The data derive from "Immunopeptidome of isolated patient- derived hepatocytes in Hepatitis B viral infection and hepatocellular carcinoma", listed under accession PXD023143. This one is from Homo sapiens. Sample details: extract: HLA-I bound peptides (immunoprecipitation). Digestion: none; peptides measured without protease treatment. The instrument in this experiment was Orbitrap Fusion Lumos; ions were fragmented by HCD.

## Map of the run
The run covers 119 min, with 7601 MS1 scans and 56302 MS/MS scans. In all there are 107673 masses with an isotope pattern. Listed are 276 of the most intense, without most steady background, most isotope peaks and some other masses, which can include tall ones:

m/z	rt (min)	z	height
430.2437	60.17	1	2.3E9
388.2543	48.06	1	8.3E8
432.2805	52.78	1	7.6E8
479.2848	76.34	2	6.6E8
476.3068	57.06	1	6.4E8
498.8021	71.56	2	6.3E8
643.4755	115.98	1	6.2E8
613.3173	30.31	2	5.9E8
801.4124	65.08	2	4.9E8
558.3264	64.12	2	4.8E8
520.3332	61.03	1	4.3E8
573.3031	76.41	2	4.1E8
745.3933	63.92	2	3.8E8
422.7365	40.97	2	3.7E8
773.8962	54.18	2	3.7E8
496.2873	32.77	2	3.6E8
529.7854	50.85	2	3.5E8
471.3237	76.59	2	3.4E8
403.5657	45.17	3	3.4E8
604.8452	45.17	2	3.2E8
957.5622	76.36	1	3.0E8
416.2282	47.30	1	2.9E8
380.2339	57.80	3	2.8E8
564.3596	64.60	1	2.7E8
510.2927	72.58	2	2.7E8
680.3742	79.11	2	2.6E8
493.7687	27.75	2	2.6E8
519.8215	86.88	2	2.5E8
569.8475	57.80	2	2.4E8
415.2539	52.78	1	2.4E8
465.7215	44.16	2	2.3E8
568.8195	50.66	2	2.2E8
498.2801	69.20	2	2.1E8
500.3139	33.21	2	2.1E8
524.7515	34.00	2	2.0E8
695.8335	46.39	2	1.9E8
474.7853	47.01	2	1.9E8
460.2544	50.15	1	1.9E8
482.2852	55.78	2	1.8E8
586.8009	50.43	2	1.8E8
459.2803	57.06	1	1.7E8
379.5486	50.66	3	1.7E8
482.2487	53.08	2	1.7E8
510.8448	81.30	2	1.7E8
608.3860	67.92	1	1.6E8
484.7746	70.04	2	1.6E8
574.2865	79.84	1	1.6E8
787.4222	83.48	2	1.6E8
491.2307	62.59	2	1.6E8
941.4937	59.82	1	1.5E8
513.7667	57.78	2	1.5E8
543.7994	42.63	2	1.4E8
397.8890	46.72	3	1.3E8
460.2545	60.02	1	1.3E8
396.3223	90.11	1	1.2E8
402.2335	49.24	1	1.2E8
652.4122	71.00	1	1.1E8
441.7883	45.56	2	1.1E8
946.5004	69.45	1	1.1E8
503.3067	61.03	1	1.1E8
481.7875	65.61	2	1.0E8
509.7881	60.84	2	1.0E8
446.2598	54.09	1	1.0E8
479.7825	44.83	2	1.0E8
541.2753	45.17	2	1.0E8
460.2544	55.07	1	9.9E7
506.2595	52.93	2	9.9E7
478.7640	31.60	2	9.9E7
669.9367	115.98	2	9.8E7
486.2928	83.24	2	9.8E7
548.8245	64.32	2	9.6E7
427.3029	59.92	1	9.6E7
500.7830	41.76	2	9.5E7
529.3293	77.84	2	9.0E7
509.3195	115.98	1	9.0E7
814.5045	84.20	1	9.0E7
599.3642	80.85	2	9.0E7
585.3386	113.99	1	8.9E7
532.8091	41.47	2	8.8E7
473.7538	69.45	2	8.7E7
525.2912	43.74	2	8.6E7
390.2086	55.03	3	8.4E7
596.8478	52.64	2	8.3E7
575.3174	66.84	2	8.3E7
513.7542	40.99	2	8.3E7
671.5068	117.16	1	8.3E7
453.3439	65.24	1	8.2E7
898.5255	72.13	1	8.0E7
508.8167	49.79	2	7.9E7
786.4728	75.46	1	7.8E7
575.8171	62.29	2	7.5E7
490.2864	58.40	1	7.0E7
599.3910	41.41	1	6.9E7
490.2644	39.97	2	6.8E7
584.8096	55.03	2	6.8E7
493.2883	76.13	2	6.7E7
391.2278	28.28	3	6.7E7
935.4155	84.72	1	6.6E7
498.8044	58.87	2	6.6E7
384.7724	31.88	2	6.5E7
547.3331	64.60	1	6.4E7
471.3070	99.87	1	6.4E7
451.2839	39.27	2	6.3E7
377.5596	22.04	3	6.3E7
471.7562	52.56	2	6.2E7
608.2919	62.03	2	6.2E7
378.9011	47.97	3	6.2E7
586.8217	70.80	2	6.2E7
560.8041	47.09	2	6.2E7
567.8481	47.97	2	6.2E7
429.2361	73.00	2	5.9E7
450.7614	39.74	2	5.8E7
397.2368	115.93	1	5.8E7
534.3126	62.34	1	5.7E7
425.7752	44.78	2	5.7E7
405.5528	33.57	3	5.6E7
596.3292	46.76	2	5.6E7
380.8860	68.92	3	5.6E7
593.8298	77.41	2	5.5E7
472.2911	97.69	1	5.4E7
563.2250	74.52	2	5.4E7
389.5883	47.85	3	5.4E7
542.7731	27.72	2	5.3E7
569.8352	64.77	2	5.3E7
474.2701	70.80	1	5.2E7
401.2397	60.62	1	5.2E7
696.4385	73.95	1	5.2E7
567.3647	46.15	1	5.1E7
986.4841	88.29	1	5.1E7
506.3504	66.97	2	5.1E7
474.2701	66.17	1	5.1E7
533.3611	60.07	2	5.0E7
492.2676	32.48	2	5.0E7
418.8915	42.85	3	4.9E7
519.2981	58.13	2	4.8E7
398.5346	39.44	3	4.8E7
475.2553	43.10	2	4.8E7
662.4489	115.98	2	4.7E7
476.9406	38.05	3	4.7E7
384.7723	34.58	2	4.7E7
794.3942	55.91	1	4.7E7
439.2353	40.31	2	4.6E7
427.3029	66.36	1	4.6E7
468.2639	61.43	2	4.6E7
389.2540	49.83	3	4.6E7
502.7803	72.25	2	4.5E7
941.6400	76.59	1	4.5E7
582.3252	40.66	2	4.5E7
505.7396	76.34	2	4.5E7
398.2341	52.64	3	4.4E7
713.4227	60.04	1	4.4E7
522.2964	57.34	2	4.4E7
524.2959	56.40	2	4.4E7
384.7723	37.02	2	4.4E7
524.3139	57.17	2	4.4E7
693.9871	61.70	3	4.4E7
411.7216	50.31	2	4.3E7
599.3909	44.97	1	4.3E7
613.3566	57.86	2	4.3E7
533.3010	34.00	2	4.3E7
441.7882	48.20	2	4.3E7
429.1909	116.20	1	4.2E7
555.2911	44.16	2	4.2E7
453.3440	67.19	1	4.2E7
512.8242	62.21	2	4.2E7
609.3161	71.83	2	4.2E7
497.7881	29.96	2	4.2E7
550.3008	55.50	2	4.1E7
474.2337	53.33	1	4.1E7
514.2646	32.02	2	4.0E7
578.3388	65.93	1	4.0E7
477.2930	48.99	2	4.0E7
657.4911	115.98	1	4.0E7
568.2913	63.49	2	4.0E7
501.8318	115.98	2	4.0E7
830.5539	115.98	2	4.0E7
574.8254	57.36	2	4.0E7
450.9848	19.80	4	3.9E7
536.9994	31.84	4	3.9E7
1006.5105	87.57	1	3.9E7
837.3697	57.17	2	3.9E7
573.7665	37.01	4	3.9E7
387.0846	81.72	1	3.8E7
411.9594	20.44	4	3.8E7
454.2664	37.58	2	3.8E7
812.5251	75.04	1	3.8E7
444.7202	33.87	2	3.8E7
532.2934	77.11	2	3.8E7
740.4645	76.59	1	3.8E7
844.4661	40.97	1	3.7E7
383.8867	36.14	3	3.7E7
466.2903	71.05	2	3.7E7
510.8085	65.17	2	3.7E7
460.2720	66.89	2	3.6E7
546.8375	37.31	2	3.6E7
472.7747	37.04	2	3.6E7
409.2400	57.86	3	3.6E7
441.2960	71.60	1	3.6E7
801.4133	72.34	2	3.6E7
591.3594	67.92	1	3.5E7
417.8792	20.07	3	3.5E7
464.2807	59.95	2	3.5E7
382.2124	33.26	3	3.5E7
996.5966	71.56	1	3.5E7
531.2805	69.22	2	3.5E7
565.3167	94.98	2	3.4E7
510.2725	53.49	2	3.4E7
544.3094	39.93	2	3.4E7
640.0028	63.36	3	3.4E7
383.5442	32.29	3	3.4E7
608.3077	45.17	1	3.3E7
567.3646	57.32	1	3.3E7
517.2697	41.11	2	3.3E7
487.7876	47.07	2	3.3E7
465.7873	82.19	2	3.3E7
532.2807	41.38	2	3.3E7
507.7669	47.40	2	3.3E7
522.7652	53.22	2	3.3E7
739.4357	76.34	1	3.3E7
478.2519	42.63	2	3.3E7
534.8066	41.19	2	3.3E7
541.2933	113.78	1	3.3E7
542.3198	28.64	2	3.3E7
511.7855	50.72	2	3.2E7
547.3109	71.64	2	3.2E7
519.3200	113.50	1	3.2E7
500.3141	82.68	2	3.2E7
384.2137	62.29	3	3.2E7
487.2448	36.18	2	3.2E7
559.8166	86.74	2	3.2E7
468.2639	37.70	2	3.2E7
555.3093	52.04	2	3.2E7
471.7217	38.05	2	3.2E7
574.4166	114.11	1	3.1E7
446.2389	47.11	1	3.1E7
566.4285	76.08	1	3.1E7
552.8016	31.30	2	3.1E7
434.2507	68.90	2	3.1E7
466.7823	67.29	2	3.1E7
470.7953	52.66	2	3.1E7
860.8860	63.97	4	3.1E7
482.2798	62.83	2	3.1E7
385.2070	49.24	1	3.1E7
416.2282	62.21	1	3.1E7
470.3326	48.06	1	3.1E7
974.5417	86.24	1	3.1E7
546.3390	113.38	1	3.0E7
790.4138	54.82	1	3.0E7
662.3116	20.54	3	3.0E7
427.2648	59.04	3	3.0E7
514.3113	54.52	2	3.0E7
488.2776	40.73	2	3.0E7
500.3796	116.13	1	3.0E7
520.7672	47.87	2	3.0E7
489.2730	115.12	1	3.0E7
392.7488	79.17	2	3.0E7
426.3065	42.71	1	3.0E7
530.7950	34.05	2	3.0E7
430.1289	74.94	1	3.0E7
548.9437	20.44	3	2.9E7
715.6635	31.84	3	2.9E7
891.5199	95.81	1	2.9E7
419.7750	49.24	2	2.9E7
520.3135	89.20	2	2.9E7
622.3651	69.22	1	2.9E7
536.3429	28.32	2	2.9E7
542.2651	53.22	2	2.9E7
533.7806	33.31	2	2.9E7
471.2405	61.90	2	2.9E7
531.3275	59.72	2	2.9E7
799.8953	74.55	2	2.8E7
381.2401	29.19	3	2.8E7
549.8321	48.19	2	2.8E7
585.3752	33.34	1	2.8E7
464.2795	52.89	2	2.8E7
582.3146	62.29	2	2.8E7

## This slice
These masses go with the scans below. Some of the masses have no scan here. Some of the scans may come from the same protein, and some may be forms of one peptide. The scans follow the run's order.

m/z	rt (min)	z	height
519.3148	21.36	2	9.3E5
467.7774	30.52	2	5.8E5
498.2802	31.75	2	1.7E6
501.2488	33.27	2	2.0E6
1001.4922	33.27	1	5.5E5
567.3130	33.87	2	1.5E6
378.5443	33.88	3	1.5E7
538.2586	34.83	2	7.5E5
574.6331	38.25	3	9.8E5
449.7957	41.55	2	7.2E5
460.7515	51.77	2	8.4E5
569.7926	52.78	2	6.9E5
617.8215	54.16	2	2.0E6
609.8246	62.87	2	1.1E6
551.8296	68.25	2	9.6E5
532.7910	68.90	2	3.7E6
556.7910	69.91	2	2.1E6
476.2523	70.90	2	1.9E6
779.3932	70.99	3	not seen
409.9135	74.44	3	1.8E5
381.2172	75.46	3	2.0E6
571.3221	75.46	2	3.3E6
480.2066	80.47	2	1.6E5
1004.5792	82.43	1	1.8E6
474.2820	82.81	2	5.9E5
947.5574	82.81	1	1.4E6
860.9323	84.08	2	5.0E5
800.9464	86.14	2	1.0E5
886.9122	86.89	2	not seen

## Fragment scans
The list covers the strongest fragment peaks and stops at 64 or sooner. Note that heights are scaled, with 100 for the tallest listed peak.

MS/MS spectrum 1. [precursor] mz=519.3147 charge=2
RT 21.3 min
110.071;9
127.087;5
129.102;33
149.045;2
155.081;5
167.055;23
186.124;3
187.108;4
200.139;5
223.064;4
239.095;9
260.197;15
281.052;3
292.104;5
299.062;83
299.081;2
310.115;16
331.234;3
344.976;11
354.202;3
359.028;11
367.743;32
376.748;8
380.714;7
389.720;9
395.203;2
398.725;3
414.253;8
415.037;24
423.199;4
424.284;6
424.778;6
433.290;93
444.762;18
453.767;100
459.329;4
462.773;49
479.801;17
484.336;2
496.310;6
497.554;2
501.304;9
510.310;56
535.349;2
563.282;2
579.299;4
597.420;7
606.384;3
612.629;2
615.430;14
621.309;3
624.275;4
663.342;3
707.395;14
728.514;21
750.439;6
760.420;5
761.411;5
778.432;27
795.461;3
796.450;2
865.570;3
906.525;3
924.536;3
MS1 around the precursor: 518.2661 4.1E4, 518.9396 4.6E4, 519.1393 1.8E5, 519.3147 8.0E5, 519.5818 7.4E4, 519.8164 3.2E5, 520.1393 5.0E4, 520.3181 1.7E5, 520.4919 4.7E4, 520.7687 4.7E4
Proposed peptide: GDHLRKAKL
Match probability: 0.99
From: Oxysterol-binding protein-related protein 2 (OSBPL2, Q9H1P3)
Fragment assignments:
ion	m/z
immonium H	110.071
KA internal	200.139
y2	260.197
b3-H2O	292.104
b3	310.115
y3	331.234
b6++	354.202
b7-H2O++	380.714
b7++	389.720
a4	395.203
b4	423.199
y7-NH3++	424.778
y7++	433.290
b8-H2O++	444.762
b8++	453.767
y4	459.329
RKAK internal	484.336
parent-H2O++	510.310
HLRK internal	535.349
b5	579.299
y5	615.430
b6	707.395
y6	728.514
a7	750.439
b7-H2O	760.420
b7-NH3	761.411
b7	778.432
y7	865.570
b8	906.525

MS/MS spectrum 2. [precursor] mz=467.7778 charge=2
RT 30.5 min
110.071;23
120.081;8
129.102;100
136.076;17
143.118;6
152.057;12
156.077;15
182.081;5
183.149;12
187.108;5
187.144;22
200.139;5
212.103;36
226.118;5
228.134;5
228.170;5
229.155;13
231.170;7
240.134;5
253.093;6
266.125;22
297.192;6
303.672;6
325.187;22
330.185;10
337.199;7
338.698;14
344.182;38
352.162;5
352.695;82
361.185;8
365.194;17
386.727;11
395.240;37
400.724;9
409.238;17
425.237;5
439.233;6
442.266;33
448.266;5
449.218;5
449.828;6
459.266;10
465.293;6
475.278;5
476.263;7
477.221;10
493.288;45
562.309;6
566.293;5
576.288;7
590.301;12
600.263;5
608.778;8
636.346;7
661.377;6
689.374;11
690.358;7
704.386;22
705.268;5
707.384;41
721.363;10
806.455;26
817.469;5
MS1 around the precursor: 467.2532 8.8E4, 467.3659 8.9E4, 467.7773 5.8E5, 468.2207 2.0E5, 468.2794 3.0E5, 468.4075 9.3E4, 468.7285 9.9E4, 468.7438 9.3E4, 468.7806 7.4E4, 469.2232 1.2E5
Proposed peptide: KVAGHPNIV
Match probability: 0.99
From: 2,4-dienoyl-CoA reductase [(3E)-enoyl-CoA-producing], mitochondrial (DECR1, Q16698)
Fragment assignments:
ion	m/z
immonium H	110.071
NI-CO internal	200.139
PN internal	212.103
NI internal	228.134
b2	228.170
y2	231.170
AGH internal	266.125
PNI internal	325.187
b7-NH3++	344.182
b7++	352.695
VAGH internal	365.194
b8-NH3++	400.724
b8++	409.238
y4-NH3	425.237
y4	442.266
parent-NH3++	459.266
a5	465.293
b5-H2O	475.278
b5-NH3	476.263
b5	493.288
y6	636.346
y7-NH3	690.358
b7	704.386
y7	707.384
y8	806.455
b8	817.469

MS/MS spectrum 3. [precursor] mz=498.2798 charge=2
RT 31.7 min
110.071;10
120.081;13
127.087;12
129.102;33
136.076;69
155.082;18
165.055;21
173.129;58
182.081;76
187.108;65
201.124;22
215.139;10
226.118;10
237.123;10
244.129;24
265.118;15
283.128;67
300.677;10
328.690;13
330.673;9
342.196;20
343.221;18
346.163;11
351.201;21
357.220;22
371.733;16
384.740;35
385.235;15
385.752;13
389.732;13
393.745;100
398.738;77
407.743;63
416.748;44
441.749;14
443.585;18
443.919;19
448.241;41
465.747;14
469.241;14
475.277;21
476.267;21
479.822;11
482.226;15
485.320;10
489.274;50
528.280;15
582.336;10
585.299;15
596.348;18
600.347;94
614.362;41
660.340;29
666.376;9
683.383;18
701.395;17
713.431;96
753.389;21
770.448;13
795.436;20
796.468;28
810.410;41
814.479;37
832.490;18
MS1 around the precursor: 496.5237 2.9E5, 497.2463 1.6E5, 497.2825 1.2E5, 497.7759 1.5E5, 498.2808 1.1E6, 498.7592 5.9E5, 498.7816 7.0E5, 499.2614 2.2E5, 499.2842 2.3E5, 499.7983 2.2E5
Proposed peptide: TVRKDLTY
Match probability: 0.95
From: Retinoic acid receptor RXR-alpha (RXRA, P19793)
Fragment assignments:
ion	m/z
immonium Y	136.076
a2	173.129
y1	182.081
b2	201.124
LT internal	215.139
KD internal	244.129
y2-H2O	265.118
y2	283.128
b5++	300.677
b7-H2O++	398.738
b7++	407.743
b4	485.320
parent-H2O++	489.274
b5-H2O	582.336
b5	600.347
b6	713.431
y6	795.436
b7-H2O	796.468
b7	814.479

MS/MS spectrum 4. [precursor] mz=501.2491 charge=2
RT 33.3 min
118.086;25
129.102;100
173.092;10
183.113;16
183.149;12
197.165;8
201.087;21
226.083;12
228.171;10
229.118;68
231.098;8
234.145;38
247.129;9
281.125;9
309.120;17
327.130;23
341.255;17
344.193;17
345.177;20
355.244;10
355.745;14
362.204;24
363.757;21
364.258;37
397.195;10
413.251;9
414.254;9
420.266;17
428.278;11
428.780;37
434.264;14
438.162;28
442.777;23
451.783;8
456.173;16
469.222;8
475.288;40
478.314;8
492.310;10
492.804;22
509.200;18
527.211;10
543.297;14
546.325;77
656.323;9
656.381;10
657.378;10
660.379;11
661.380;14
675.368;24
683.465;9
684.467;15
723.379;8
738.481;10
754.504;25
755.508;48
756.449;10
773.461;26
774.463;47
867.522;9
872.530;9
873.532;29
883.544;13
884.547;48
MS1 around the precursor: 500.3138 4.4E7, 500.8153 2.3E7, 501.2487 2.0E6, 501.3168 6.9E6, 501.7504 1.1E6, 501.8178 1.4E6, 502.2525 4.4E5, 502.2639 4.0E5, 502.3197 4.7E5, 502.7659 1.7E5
Proposed peptide: [Gln->pyro-Glu]-QNTEALQSK
Match probability: 0.99
From: 2,4-dienoyl-CoA reductase [(3E)-enoyl-CoA-producing], mitochondrial (DECR1, Q16698)
Fragment assignments:
ion	m/z
y1-H2O	129.102
b2	226.083
y2	234.145
b3-H2O	309.120
b3	327.130
y3-H2O	344.193
y3-NH3	345.177
y3	362.204
b4-H2O	438.162
b4	456.173
y4	475.288
b5-H2O	509.200
b5	527.211
y5	546.325
y6	675.368

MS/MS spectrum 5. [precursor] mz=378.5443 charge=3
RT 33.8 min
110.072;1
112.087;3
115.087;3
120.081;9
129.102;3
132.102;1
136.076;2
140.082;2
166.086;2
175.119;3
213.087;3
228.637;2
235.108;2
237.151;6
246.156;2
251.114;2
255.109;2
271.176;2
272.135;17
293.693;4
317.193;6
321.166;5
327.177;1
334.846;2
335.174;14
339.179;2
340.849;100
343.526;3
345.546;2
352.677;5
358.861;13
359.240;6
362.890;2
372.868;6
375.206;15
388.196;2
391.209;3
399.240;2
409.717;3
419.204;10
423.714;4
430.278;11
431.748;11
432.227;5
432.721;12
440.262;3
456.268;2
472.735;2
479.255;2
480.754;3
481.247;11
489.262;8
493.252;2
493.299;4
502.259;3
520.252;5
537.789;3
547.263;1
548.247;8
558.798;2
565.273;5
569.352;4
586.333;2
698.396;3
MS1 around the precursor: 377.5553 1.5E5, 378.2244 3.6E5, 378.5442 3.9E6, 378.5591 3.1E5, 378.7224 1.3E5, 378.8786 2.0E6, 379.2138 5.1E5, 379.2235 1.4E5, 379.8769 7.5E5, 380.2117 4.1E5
Proposed peptide: RDFERAARL
Match probability: 0.99
From: Tetratricopeptide repeat protein 36 (TTC36, A6NLP5)
Fragment assignments:
ion	m/z
immonium R-NH3	112.087
immonium F	120.081
y1	132.102
b2-NH3	255.109
y2-NH3	271.176
b2	272.135
y5++	293.693
b5++	352.677
y3	359.240
parent-NH3+++	372.868
b6++	388.196
a3	391.209
b3	419.204
b7++	423.714
y4	430.278
y7++	431.748
y8-NH3++	480.754
y8++	489.262
b8-NH3++	493.252
a4	520.252
b4	548.247
y5-NH3	569.352
y6-NH3	698.396

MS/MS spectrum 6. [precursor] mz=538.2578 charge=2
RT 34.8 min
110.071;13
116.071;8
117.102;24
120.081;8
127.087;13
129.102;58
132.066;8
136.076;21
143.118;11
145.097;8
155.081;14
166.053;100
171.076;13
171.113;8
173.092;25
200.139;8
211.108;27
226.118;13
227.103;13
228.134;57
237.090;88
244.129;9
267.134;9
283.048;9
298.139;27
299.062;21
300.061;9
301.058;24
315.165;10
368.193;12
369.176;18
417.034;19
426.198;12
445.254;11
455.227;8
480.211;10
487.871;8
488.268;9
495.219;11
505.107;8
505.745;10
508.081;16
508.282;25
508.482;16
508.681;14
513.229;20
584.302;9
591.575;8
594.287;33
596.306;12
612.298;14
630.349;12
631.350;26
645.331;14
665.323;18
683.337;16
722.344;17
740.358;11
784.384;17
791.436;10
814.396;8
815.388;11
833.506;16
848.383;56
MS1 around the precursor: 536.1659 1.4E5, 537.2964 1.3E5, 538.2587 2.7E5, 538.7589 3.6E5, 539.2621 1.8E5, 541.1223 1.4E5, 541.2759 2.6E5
Proposed peptide: VQPEAAGSVAM[Oxidation]
Match probability: 0.99
From: Serine/threonine-protein phosphatase 6 regulatory subunit 3 (PPP6R3, Q5H9R7)
Fragment assignments:
ion	m/z
y1	166.053
y2-CH4SO	173.092
a2	200.139
b2-NH3	211.108
GSV-H2O internal	226.118
b2	228.134
y2	237.090
GSV internal	244.129
PEA internal	298.139
AGSV internal	315.165
PEAA internal	369.176
QPEA internal	426.198
y5	480.211
PEAAGS internal	513.229
b6	596.306
b8-H2O	722.344
b8	740.358
y9-CH4SO	784.384
y9	848.383

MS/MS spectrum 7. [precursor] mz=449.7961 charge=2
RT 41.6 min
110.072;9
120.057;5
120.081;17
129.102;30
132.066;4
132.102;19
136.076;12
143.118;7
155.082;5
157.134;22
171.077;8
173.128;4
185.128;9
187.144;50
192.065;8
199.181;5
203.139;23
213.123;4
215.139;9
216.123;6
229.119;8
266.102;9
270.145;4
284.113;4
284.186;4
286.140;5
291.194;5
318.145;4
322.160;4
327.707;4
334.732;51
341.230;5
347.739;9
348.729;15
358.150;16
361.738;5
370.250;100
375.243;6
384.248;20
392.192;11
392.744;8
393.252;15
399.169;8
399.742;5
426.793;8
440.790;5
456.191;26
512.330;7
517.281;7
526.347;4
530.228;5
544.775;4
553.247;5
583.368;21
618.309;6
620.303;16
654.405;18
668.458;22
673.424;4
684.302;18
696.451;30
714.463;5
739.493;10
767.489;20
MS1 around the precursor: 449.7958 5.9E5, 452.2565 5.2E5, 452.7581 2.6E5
Proposed peptide: ALRKGGLAL
Match probability: 0.99
From: Insulin-like growth factor-binding protein complex acid labile subunit (IGFALS, P35858)
Fragment assignments:
ion	m/z
y1	132.102
a2	157.134
b2	185.128
y2	203.139
b3	341.230
b7++	348.729
b8-H2O++	375.243
b8++	384.248
parent-H2O++	440.790
b5	526.347
b6	583.368
a7	668.458
b7	696.451
y7	714.463
a8	739.493
b8	767.489

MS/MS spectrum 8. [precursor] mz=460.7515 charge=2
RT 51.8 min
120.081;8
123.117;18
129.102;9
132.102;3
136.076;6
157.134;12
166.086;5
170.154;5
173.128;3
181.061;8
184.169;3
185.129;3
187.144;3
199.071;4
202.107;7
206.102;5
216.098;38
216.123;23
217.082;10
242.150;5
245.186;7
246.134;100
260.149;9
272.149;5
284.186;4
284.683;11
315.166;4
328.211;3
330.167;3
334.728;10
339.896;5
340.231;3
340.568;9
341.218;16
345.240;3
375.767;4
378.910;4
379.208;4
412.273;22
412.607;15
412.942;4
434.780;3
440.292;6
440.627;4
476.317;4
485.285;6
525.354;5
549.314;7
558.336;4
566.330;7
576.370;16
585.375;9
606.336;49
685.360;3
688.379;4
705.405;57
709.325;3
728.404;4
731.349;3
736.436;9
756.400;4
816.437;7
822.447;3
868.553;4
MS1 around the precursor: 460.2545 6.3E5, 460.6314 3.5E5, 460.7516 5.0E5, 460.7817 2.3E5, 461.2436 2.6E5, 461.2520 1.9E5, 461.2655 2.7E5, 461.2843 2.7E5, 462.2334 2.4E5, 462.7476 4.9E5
Proposed peptide: SQVGGLGRF
Match probability: 0.99
From: Solute carrier family 22 member 10 (SLC22A10, Q63ZE4)
Fragment assignments:
ion	m/z
immonium F	120.081
y1	166.086
b2-NH3	199.071
b2	216.098
b3	315.166
y3	379.208
y5	549.314
y6	606.336
y7-NH3	688.379
y7	705.405
y8-NH3	816.437

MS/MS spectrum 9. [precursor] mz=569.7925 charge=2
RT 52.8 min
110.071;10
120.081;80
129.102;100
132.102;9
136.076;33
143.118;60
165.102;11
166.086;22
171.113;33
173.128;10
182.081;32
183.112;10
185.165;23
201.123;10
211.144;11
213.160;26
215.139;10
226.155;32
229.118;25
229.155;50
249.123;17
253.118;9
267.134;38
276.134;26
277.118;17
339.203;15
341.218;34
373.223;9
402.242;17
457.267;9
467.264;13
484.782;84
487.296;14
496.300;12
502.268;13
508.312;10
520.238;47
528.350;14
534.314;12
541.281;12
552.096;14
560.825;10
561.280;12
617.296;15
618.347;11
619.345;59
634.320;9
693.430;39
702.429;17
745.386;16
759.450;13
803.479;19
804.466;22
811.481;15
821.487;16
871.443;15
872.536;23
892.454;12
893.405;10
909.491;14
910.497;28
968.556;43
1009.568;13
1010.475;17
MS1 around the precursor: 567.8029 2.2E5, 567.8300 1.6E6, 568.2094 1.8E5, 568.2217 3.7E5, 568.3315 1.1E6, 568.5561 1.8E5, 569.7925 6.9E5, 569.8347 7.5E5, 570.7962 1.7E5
Proposed peptide: KFEDPKFEV
Match probability: 0.99
From: ATP synthase peripheral stalk subunit F6, mitochondrial (ATP5PF, P18859)
Fragment assignments:
ion	m/z
immonium F	120.081
y2-H2O	229.118
b4	520.238
parent-NH3++	561.280
b5	617.296
y5	619.345
b6	745.386
b7	892.454
y8	1010.475

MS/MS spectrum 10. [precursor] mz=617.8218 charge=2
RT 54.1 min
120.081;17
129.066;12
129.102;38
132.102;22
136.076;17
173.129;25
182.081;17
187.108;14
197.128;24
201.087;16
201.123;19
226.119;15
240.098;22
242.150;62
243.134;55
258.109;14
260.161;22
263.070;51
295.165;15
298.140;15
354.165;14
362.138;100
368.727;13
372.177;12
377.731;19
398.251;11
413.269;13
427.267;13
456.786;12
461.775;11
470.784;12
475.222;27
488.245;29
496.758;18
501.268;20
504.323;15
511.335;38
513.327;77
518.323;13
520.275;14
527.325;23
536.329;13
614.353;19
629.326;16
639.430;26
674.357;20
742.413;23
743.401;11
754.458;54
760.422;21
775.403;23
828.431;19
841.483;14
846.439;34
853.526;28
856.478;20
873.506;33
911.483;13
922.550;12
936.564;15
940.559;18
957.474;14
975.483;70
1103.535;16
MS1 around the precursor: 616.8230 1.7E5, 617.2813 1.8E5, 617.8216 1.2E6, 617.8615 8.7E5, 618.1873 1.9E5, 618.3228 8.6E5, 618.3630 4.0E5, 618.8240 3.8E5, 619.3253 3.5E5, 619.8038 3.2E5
Proposed peptide: M[Oxidation]DVLKATAEQI
Match probability: 0.99
From: 2,4-dienoyl-CoA reductase [(3E)-enoyl-CoA-producing], mitochondrial (DECR1, Q16698)
Fragment assignments:
ion	m/z
y1	132.102
AE internal	201.087
EQ-H2O internal	240.098
y2-H2O	242.150
y2-NH3	243.134
EQ internal	258.109
y2	260.161
b2	263.070
b3-CH4SO	298.140
b3	362.138
y3-NH3	372.177
b4	475.222
b9++	488.245
b6	674.357
y7-H2O	742.413
y7-NH3	743.401
y7	760.422
b7	775.403
b8-H2O	828.431
b8	846.439
y8-NH3	856.478
y8	873.506
b9-CH4SO	911.483
b9-H2O	957.474
b9	975.483
b10	1103.535

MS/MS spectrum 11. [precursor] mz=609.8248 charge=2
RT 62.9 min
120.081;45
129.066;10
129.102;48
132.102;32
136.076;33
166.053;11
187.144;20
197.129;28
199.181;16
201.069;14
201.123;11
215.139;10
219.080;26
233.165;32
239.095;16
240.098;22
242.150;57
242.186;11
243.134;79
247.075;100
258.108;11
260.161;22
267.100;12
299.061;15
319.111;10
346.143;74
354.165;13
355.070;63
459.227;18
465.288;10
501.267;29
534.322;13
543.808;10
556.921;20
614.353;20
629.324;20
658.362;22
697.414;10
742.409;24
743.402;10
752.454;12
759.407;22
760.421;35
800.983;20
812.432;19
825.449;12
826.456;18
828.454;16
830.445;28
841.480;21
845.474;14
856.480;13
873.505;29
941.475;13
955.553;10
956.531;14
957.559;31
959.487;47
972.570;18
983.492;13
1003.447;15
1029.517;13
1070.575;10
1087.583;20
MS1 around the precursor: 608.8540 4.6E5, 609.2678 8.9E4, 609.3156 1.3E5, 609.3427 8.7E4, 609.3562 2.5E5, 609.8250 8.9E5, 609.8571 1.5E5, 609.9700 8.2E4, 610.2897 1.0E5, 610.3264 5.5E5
Compared with scan 10, this peptide measures about 15.99 Da lighter. The peaks in common include scan 10's y1, y2, y7 and y8. Shifted by that mass: that scan's b2 to 247.075, b3 to 346.143, b4 to 459.227, b6 to 658.362, b7 to 759.407.
Proposed peptide: MDVLKATAEQI
Match probability: 0.99
From: 2,4-dienoyl-CoA reductase [(3E)-enoyl-CoA-producing], mitochondrial (DECR1, Q16698)
Fragment assignments:
ion	m/z
y1	132.102
a2	219.080
EQ-H2O internal	240.098
y2-H2O	242.150
LK internal	242.186
y2-NH3	243.134
b2	247.075
EQ internal	258.108
y2	260.161
b3	346.143
b4	459.227
b6	658.362
y7-H2O	742.409
b7	759.407
y7	760.421
b8-H2O	812.432
b8	830.445
y8-NH3	856.480
y8	873.505
b9-H2O	941.475
y9-NH3	955.553
b9	959.487
y9	972.570
y10-NH3	1070.575

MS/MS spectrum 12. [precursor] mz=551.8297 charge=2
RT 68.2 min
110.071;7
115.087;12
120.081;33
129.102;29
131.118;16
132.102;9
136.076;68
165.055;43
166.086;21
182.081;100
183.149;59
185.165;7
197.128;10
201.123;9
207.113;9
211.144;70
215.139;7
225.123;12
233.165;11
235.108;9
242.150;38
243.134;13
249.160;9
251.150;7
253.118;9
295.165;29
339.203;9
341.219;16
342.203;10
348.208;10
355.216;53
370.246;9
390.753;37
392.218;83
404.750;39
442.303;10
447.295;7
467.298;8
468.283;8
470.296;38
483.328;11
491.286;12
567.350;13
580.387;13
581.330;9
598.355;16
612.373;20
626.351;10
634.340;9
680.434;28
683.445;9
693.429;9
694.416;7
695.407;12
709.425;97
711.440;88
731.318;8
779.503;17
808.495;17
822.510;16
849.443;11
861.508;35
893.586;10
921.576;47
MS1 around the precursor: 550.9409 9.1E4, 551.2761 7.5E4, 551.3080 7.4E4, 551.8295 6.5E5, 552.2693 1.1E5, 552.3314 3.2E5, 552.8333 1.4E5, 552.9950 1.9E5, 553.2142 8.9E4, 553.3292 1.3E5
Proposed peptide: LQKIEVPLY
Match probability: 0.99
From: Heat shock protein 105 kDa (HSPH1, Q92598)
Fragment assignments:
ion	m/z
immonium Y	136.076
y1	182.081
PL-CO internal	183.149
VP internal	197.128
PL internal	211.144
IE-CO internal	215.139
b2-NH3	225.123
b4-H2O++	233.165
b2	242.150
IE internal	243.134
y2	295.165
IEV internal	342.203
b3	370.246
y3	392.218
b7++	404.750
KIEV internal	470.296
b4	483.328
y4	491.286
b5	612.373
a6	683.445
b6-H2O	693.429
b6-NH3	694.416
b6	711.440
b7	808.495
y7	861.508
a8	893.586
b8	921.576

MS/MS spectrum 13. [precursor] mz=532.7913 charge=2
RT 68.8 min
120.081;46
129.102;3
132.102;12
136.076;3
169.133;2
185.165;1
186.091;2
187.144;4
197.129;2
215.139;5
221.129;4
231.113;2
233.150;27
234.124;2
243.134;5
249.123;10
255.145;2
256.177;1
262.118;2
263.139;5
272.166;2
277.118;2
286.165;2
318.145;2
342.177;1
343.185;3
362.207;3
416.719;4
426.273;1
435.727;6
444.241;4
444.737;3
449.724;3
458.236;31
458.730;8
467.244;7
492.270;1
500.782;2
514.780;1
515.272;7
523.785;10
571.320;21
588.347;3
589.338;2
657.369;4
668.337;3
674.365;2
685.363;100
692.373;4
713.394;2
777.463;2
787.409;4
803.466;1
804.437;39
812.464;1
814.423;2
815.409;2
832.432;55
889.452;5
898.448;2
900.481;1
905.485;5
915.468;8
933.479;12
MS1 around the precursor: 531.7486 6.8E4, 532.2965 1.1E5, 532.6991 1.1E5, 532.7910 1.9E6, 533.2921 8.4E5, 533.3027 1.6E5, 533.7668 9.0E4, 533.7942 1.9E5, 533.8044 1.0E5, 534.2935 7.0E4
Proposed peptide: RVSDINFTL
Match probability: 0.99
From: Serine/threonine-protein phosphatase 6 regulatory subunit 3 (PPP6R3, Q5H9R7)
Fragment assignments:
ion	m/z
immonium F	120.081
y1	132.102
y2-H2O	215.139
FT-CO internal	221.129
FT-H2O internal	231.113
y2	233.150
NF-CO internal	234.124
FT internal	249.123
b2	256.177
NF internal	262.118
b5++	286.165
b6++	343.185
y3-H2O	362.207
b7++	416.719
b4	458.236
b8-NH3++	458.730
b8++	467.244
parent-H2O++	523.785
b5	571.320
y5-H2O	589.338
a6	657.369
b6-NH3	668.337
b6	685.363
a7	804.437
b7-H2O	814.423
b7-NH3	815.409
b7	832.432
a8	905.485
b8-H2O	915.468
b8	933.479

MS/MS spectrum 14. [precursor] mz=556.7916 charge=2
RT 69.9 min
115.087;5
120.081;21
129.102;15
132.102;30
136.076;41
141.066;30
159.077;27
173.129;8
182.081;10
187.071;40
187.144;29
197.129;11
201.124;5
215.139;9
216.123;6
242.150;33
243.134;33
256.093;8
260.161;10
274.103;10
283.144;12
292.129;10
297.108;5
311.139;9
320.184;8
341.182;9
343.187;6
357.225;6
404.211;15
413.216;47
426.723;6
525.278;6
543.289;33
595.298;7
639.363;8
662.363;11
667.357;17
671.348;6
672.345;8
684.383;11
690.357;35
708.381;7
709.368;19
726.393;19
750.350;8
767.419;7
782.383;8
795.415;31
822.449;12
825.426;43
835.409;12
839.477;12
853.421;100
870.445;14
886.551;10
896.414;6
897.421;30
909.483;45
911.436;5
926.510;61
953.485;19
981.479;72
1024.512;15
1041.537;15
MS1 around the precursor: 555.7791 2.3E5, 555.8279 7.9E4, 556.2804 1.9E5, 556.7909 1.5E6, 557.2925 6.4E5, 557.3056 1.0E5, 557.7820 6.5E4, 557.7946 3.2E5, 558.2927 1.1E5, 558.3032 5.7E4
Proposed peptide: ADSLRFYQL
Match probability: 0.99
From: Protein FAM124A (FAM124A, Q86V42)
Fragment assignments:
ion	m/z
immonium F	120.081
y1	132.102
immonium Y	136.076
a2	159.077
SL-CO internal	173.129
b2	187.071
SL internal	201.124
y2-H2O	242.150
y2-NH3	243.134
b3-H2O	256.093
y2	260.161
b3	274.103
FY-CO internal	283.144
YQ internal	292.129
FY internal	311.139
SLR internal	357.225
b5-H2O	525.278
b5	543.289
RFYQ internal	595.298
a6	662.363
b6-H2O	672.345
b6	690.357
y5-NH3	709.368
y5	726.393
y6-NH3	822.449
a7	825.426
b7-H2O	835.409
y6	839.477
b7	853.421
y7-NH3	909.483
y7	926.510
a8	953.485
b8	981.479
y8-NH3	1024.512
y8	1041.537

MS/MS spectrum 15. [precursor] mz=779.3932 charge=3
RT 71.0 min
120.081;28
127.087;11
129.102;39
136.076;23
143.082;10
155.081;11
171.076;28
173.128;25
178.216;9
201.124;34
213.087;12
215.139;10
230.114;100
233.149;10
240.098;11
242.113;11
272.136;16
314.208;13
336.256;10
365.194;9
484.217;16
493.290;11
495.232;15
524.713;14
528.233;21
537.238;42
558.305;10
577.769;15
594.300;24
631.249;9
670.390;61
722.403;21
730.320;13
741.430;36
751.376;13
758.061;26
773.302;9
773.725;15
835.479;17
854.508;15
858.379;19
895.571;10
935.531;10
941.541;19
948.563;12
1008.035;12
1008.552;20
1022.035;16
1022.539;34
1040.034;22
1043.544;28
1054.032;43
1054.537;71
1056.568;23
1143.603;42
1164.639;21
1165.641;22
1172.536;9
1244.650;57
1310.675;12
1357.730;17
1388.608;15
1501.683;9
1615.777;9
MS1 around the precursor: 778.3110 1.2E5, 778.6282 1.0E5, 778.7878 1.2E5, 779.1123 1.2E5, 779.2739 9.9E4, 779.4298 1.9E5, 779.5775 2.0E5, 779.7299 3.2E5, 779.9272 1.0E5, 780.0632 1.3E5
Proposed peptide: RDPDM[Oxidation]VQNTVSELIKVAGHPN
Match probability: 0.99
From: 2,4-dienoyl-CoA reductase [(3E)-enoyl-CoA-producing], mitochondrial (DECR1, Q16698)
Fragment assignments:
ion	m/z
y2-NH3	213.087
y2	230.114
b2	272.136
VAGH internal	365.194
b4	484.217
y5	495.232
b9-H2O++	528.233
b9++	537.238
b10-H2O++	577.769
y6	594.300
b5	631.249
b6	730.320
parent-CH4SO+++	758.061
parent-NH3+++	773.725
y8	835.479
b7	858.379
y9	948.563
b19++	1054.032
b19++ isotope	1054.537
y11	1164.639
y11 isotope	1165.641
b10	1172.536
b12	1388.608
b13	1501.683

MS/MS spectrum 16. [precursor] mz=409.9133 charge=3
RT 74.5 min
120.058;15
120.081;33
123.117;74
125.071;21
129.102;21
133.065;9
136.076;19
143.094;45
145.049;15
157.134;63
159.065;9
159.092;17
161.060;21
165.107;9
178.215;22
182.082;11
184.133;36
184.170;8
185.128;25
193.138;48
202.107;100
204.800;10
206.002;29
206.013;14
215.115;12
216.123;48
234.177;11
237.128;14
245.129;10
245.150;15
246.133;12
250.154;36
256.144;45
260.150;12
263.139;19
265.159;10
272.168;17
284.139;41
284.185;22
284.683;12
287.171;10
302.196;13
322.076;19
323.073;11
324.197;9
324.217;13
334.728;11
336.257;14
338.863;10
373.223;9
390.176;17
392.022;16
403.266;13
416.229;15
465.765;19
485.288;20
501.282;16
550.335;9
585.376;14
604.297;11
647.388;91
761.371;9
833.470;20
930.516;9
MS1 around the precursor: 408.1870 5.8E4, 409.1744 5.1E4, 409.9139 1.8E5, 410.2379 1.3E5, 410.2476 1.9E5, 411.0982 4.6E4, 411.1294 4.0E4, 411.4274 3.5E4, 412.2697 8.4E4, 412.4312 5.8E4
Proposed peptide: ALLPWPFKQK
Match probability: 0.99
From: TNF receptor-associated factor 3 (TRAF3, Q13114)
Fragment assignments:
ion	m/z
immonium F	120.081
y1-H2O	129.102
a2	157.134
immonium W	159.092
b2	185.128
y5++	324.197
PFK internal	373.223
y3	403.266
y7++	465.765
PFKQ internal	501.282
y4	550.335
y5	647.388
y6	833.470
y7	930.516

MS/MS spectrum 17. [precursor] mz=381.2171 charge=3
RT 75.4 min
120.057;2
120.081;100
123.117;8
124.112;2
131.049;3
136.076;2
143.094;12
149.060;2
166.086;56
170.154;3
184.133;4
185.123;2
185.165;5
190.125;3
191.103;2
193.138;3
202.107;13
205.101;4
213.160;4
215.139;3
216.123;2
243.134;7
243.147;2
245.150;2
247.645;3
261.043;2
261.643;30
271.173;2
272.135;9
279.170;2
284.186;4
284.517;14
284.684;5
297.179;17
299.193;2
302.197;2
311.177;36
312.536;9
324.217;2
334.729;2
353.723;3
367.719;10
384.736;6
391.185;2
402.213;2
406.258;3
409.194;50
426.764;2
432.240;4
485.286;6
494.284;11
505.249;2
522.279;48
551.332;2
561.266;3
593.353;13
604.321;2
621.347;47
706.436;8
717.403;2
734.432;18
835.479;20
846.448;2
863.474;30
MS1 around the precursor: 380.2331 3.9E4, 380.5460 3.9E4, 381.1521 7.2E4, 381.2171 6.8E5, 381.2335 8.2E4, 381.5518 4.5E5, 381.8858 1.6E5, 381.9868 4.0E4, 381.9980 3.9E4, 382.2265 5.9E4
Proposed peptide: RDHIVLELF
Match probability: 0.99
From: Transmembrane protein 45B (TMEM45B, Q96B21)
Fragment assignments:
ion	m/z
immonium F	120.081
y1	166.086
IV-CO internal	185.165
b3++	205.101
IV internal	213.160
LE-CO internal	215.139
LE internal	243.134
b4++	261.643
b2	272.135
y2	279.170
b5++	311.177
b6++	367.719
b3-H2O	391.185
b3	409.194
b7++	432.240
a4	494.284
b4-NH3	505.249
b4	522.279
a5	593.353
b5-NH3	604.321
b5	621.347
a6	706.436
b6-NH3	717.403
b6	734.432
a7	835.479
b7-NH3	846.448
b7	863.474

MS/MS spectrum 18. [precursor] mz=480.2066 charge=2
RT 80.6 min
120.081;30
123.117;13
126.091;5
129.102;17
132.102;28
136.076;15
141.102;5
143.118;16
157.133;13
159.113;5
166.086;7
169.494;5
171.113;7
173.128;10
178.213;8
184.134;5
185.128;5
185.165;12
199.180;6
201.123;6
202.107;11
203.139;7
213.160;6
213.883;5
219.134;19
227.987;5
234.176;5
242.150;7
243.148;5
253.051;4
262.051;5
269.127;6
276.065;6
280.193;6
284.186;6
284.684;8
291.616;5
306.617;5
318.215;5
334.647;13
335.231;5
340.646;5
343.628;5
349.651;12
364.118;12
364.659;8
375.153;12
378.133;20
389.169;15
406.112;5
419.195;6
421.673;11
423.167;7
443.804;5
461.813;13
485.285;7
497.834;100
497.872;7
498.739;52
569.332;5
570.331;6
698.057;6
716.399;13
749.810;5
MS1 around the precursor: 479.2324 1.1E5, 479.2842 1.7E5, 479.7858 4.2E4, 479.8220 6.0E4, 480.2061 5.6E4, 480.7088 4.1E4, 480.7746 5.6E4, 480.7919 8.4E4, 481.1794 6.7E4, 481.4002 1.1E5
Proposed peptide: none found

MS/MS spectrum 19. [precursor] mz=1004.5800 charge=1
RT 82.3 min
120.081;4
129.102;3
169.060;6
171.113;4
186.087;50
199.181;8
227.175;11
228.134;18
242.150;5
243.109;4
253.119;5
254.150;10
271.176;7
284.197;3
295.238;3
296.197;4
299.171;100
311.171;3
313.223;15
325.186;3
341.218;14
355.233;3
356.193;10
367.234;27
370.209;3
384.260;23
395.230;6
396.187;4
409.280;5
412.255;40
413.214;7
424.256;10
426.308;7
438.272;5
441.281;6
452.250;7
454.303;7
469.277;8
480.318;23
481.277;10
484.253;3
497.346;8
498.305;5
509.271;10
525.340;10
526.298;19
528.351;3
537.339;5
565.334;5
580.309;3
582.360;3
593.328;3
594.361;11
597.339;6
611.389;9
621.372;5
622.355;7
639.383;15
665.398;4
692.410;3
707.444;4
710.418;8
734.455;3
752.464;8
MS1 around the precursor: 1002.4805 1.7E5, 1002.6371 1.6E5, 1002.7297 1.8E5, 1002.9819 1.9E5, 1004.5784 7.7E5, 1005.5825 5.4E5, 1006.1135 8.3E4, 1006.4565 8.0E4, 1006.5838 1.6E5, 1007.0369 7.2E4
Proposed peptide: IQGINLLFS
Match probability: 0.35
Alternative assignments: NAIINILSF, probability 0.30; GQIILGGLAY, probability 0.25
Fragment assignments (first sequence):
ion	m/z
immonium F	120.081
b2	242.150
y2	253.119
a3	271.176
b3	299.171
INL internal	341.218
a4	384.260
b4-NH3	395.230
b4	412.255
QGIN internal	413.214
INLL internal	454.303
a5	498.305
b5-NH3	509.271
b5	526.298
y5	593.328
a6	611.389
b6-H2O	621.372
b6-NH3	622.355
b6	639.383
b7-H2O	734.455
b7	752.464

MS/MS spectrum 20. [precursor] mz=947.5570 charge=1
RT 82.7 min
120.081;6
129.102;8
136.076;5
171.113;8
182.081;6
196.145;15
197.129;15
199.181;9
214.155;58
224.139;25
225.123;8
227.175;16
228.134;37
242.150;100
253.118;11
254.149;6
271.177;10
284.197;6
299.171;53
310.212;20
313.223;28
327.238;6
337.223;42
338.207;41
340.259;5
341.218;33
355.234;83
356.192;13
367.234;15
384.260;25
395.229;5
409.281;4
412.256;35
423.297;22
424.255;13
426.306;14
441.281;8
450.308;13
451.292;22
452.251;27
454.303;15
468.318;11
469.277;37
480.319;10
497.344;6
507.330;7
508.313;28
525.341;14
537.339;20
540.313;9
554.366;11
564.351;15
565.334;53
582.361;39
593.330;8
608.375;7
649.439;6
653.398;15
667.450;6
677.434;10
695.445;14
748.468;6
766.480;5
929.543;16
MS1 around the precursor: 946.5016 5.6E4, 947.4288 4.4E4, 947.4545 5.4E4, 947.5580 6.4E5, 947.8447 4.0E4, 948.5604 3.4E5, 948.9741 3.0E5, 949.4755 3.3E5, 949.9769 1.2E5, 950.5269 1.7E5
Proposed peptide: QIILGGLAY
Match probability: 0.99
From: Solute carrier family 22 member 10 (SLC22A10, Q63ZE4)
Fragment assignments:
ion	m/z
immonium Y	136.076
LG internal	171.113
y1	182.081
II-CO internal	199.181
a2	214.155
II internal	227.175
LGG internal	228.134
b2	242.150
y2	253.118
ILG internal	284.197
GGLA internal	299.171
a3	327.238
IIL internal	340.259
ILGG internal	341.218
b3	355.234
b4-H2O	450.308
b4-NH3	451.292
b4	468.318
a5	497.344
b5-H2O	507.330
b5-NH3	508.313
b5	525.341
a6	554.366
b6-H2O	564.351
b6-NH3	565.334
b6	582.361
y6	593.330
a7	667.450
b7-H2O	677.434
b7	695.445
b8-H2O	748.468
b8	766.480
parent-H2O	929.543

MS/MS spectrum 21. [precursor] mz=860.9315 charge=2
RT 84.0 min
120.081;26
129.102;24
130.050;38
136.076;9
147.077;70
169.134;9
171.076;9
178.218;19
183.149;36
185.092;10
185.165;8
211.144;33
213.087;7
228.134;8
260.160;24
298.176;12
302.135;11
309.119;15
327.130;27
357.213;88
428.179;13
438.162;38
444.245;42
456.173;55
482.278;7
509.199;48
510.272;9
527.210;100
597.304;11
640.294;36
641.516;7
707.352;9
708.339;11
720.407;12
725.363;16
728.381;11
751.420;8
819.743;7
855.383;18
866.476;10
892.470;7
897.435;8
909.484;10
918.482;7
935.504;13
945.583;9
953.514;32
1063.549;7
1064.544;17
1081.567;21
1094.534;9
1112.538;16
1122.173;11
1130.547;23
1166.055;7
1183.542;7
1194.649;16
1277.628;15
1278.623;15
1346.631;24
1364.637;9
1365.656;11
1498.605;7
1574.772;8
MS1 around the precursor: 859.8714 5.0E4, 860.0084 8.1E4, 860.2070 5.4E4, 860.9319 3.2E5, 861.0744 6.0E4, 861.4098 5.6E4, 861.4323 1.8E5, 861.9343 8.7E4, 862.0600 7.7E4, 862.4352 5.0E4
Compared with scan 4, the neutral mass is about 719.36 Da heavier. The peaks in common include that scan's b3, b4 and b5. Shifted by that mass: that scan's y2 to 953.514 (y8 here), y3 to 1081.567 (y9 here), y4 to 1194.649 (y10 here).
Proposed peptide: [Gln->pyro-Glu]-QNTEALQSKFFSPLQ
Match probability: 0.99
From: 2,4-dienoyl-CoA reductase [(3E)-enoyl-CoA-producing], mitochondrial (DECR1, Q16698)
Fragment assignments:
ion	m/z
immonium F	120.081
y1-NH3	130.050
y1	147.077
PL-CO internal	183.149
SP internal	185.092
PL internal	211.144
y2	260.160
SPL internal	298.176
TEA internal	302.135
b3-H2O	309.119
b3	327.130
y3	357.213
a4	428.179
b4-H2O	438.162
y4	444.245
b4	456.173
b5-H2O	509.199
SKFF internal	510.272
b5	527.210
b6	640.294
b8	855.383
y7	866.476
y8-H2O	935.504
y8	953.514
y9-H2O	1063.549
y9-NH3	1064.544
y9	1081.567
b10-H2O	1112.538
b10	1130.547
y10	1194.649
b12-H2O	1346.631
b12	1364.637
b14	1574.772

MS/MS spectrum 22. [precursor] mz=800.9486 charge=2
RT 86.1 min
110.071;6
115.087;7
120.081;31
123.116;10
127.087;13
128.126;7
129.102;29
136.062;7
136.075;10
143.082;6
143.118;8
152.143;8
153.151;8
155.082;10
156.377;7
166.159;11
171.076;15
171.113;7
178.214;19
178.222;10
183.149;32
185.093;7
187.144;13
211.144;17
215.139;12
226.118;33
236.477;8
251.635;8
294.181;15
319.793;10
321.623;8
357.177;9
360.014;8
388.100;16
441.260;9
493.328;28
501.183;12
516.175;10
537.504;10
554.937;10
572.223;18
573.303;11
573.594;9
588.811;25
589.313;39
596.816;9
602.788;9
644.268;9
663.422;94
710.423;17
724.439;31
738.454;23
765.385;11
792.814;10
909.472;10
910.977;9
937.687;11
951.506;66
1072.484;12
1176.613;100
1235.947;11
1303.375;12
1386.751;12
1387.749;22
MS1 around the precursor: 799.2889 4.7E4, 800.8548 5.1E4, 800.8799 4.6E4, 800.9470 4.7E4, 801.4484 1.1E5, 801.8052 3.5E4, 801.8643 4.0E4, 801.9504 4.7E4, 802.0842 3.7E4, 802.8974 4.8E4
Proposed peptide: unidentified

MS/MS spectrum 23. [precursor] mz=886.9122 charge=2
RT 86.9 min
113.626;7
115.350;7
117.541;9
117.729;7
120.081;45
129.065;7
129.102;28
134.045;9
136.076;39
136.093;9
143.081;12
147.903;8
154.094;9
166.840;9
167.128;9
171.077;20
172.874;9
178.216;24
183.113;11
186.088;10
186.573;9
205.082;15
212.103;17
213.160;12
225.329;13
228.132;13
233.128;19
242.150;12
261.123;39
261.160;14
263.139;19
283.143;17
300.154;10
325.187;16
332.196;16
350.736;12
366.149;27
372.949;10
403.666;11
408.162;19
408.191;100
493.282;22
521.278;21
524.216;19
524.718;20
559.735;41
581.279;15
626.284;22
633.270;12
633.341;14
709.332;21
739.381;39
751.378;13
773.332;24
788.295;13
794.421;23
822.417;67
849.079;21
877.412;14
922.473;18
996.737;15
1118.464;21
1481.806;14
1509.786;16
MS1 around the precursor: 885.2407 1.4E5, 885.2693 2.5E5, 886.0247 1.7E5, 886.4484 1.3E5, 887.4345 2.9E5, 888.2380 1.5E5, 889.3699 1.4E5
Proposed peptide: unidentified

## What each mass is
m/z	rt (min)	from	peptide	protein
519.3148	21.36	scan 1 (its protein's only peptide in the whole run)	GDHLRKAKL	OSBPL2 (rests on one peptide)
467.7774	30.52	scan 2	KVAGHPNIV	DECR1
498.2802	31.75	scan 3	TVRKDLTY	RXRA
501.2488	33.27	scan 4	[Gln->pyro-Glu]-QNTEALQSK	DECR1
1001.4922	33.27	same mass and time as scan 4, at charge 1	[Gln->pyro-Glu]-QNTEALQSK	DECR1
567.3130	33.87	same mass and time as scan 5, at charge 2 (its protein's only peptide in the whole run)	RDFERAARL	TTC36 (rests on one peptide)
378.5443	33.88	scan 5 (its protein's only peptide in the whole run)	RDFERAARL	TTC36 (rests on one peptide)
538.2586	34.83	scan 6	VQPEAAGSVAM[Oxidation]	PPP6R3
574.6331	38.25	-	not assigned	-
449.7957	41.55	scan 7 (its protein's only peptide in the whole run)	ALRKGGLAL	IGFALS (rests on one peptide)
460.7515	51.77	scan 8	SQVGGLGRF	SLC22A10
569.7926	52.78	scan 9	KFEDPKFEV	ATP5PF
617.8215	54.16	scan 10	M[Oxidation]DVLKATAEQI	DECR1
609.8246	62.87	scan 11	MDVLKATAEQI	DECR1
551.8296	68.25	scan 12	LQKIEVPLY	HSPH1
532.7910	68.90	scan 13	RVSDINFTL	PPP6R3
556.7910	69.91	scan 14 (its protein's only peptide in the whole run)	ADSLRFYQL	FAM124A (rests on one peptide)
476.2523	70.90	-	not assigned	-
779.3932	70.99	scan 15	RDPDM[Oxidation]VQNTVSELIKVAGHPN	DECR1
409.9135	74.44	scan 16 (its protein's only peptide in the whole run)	ALLPWPFKQK	TRAF3 (rests on one peptide)
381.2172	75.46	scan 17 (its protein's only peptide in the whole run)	RDHIVLELF	TMEM45B (rests on one peptide)
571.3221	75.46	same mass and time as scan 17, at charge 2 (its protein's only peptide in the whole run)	RDHIVLELF	TMEM45B (rests on one peptide)
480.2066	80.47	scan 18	not assigned	-
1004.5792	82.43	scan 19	IQGINLLFS (only a guess)	-
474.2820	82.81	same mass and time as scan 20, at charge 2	QIILGGLAY	SLC22A10
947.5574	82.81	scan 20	QIILGGLAY	SLC22A10
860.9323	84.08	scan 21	[Gln->pyro-Glu]-QNTEALQSKFFSPLQ	DECR1
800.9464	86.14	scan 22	not assigned	-
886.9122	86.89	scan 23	not assigned	-

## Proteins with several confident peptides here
- Scans 2, 4, 10, 11, 15 and 21: 5 peptides of 2,4-dienoyl-CoA reductase [(3E)-enoyl-CoA-producing], mitochondrial (DECR1, Q16698). These scans cover residues 34-48, 93-103 and 119-141 of its 335 residues.
- Scans 6 and 13: 2 peptides of Serine/threonine-protein phosphatase 6 regulatory subunit 3 (PPP6R3, Q5H9R7). These scans cover residues 582-590 and 763-773 of its 873 residues.
- Scans 8 and 20: 2 peptides of Solute carrier family 22 member 10 (SLC22A10, Q63ZE4). These scans cover residues 8-16 and 245-253 of its 541 residues.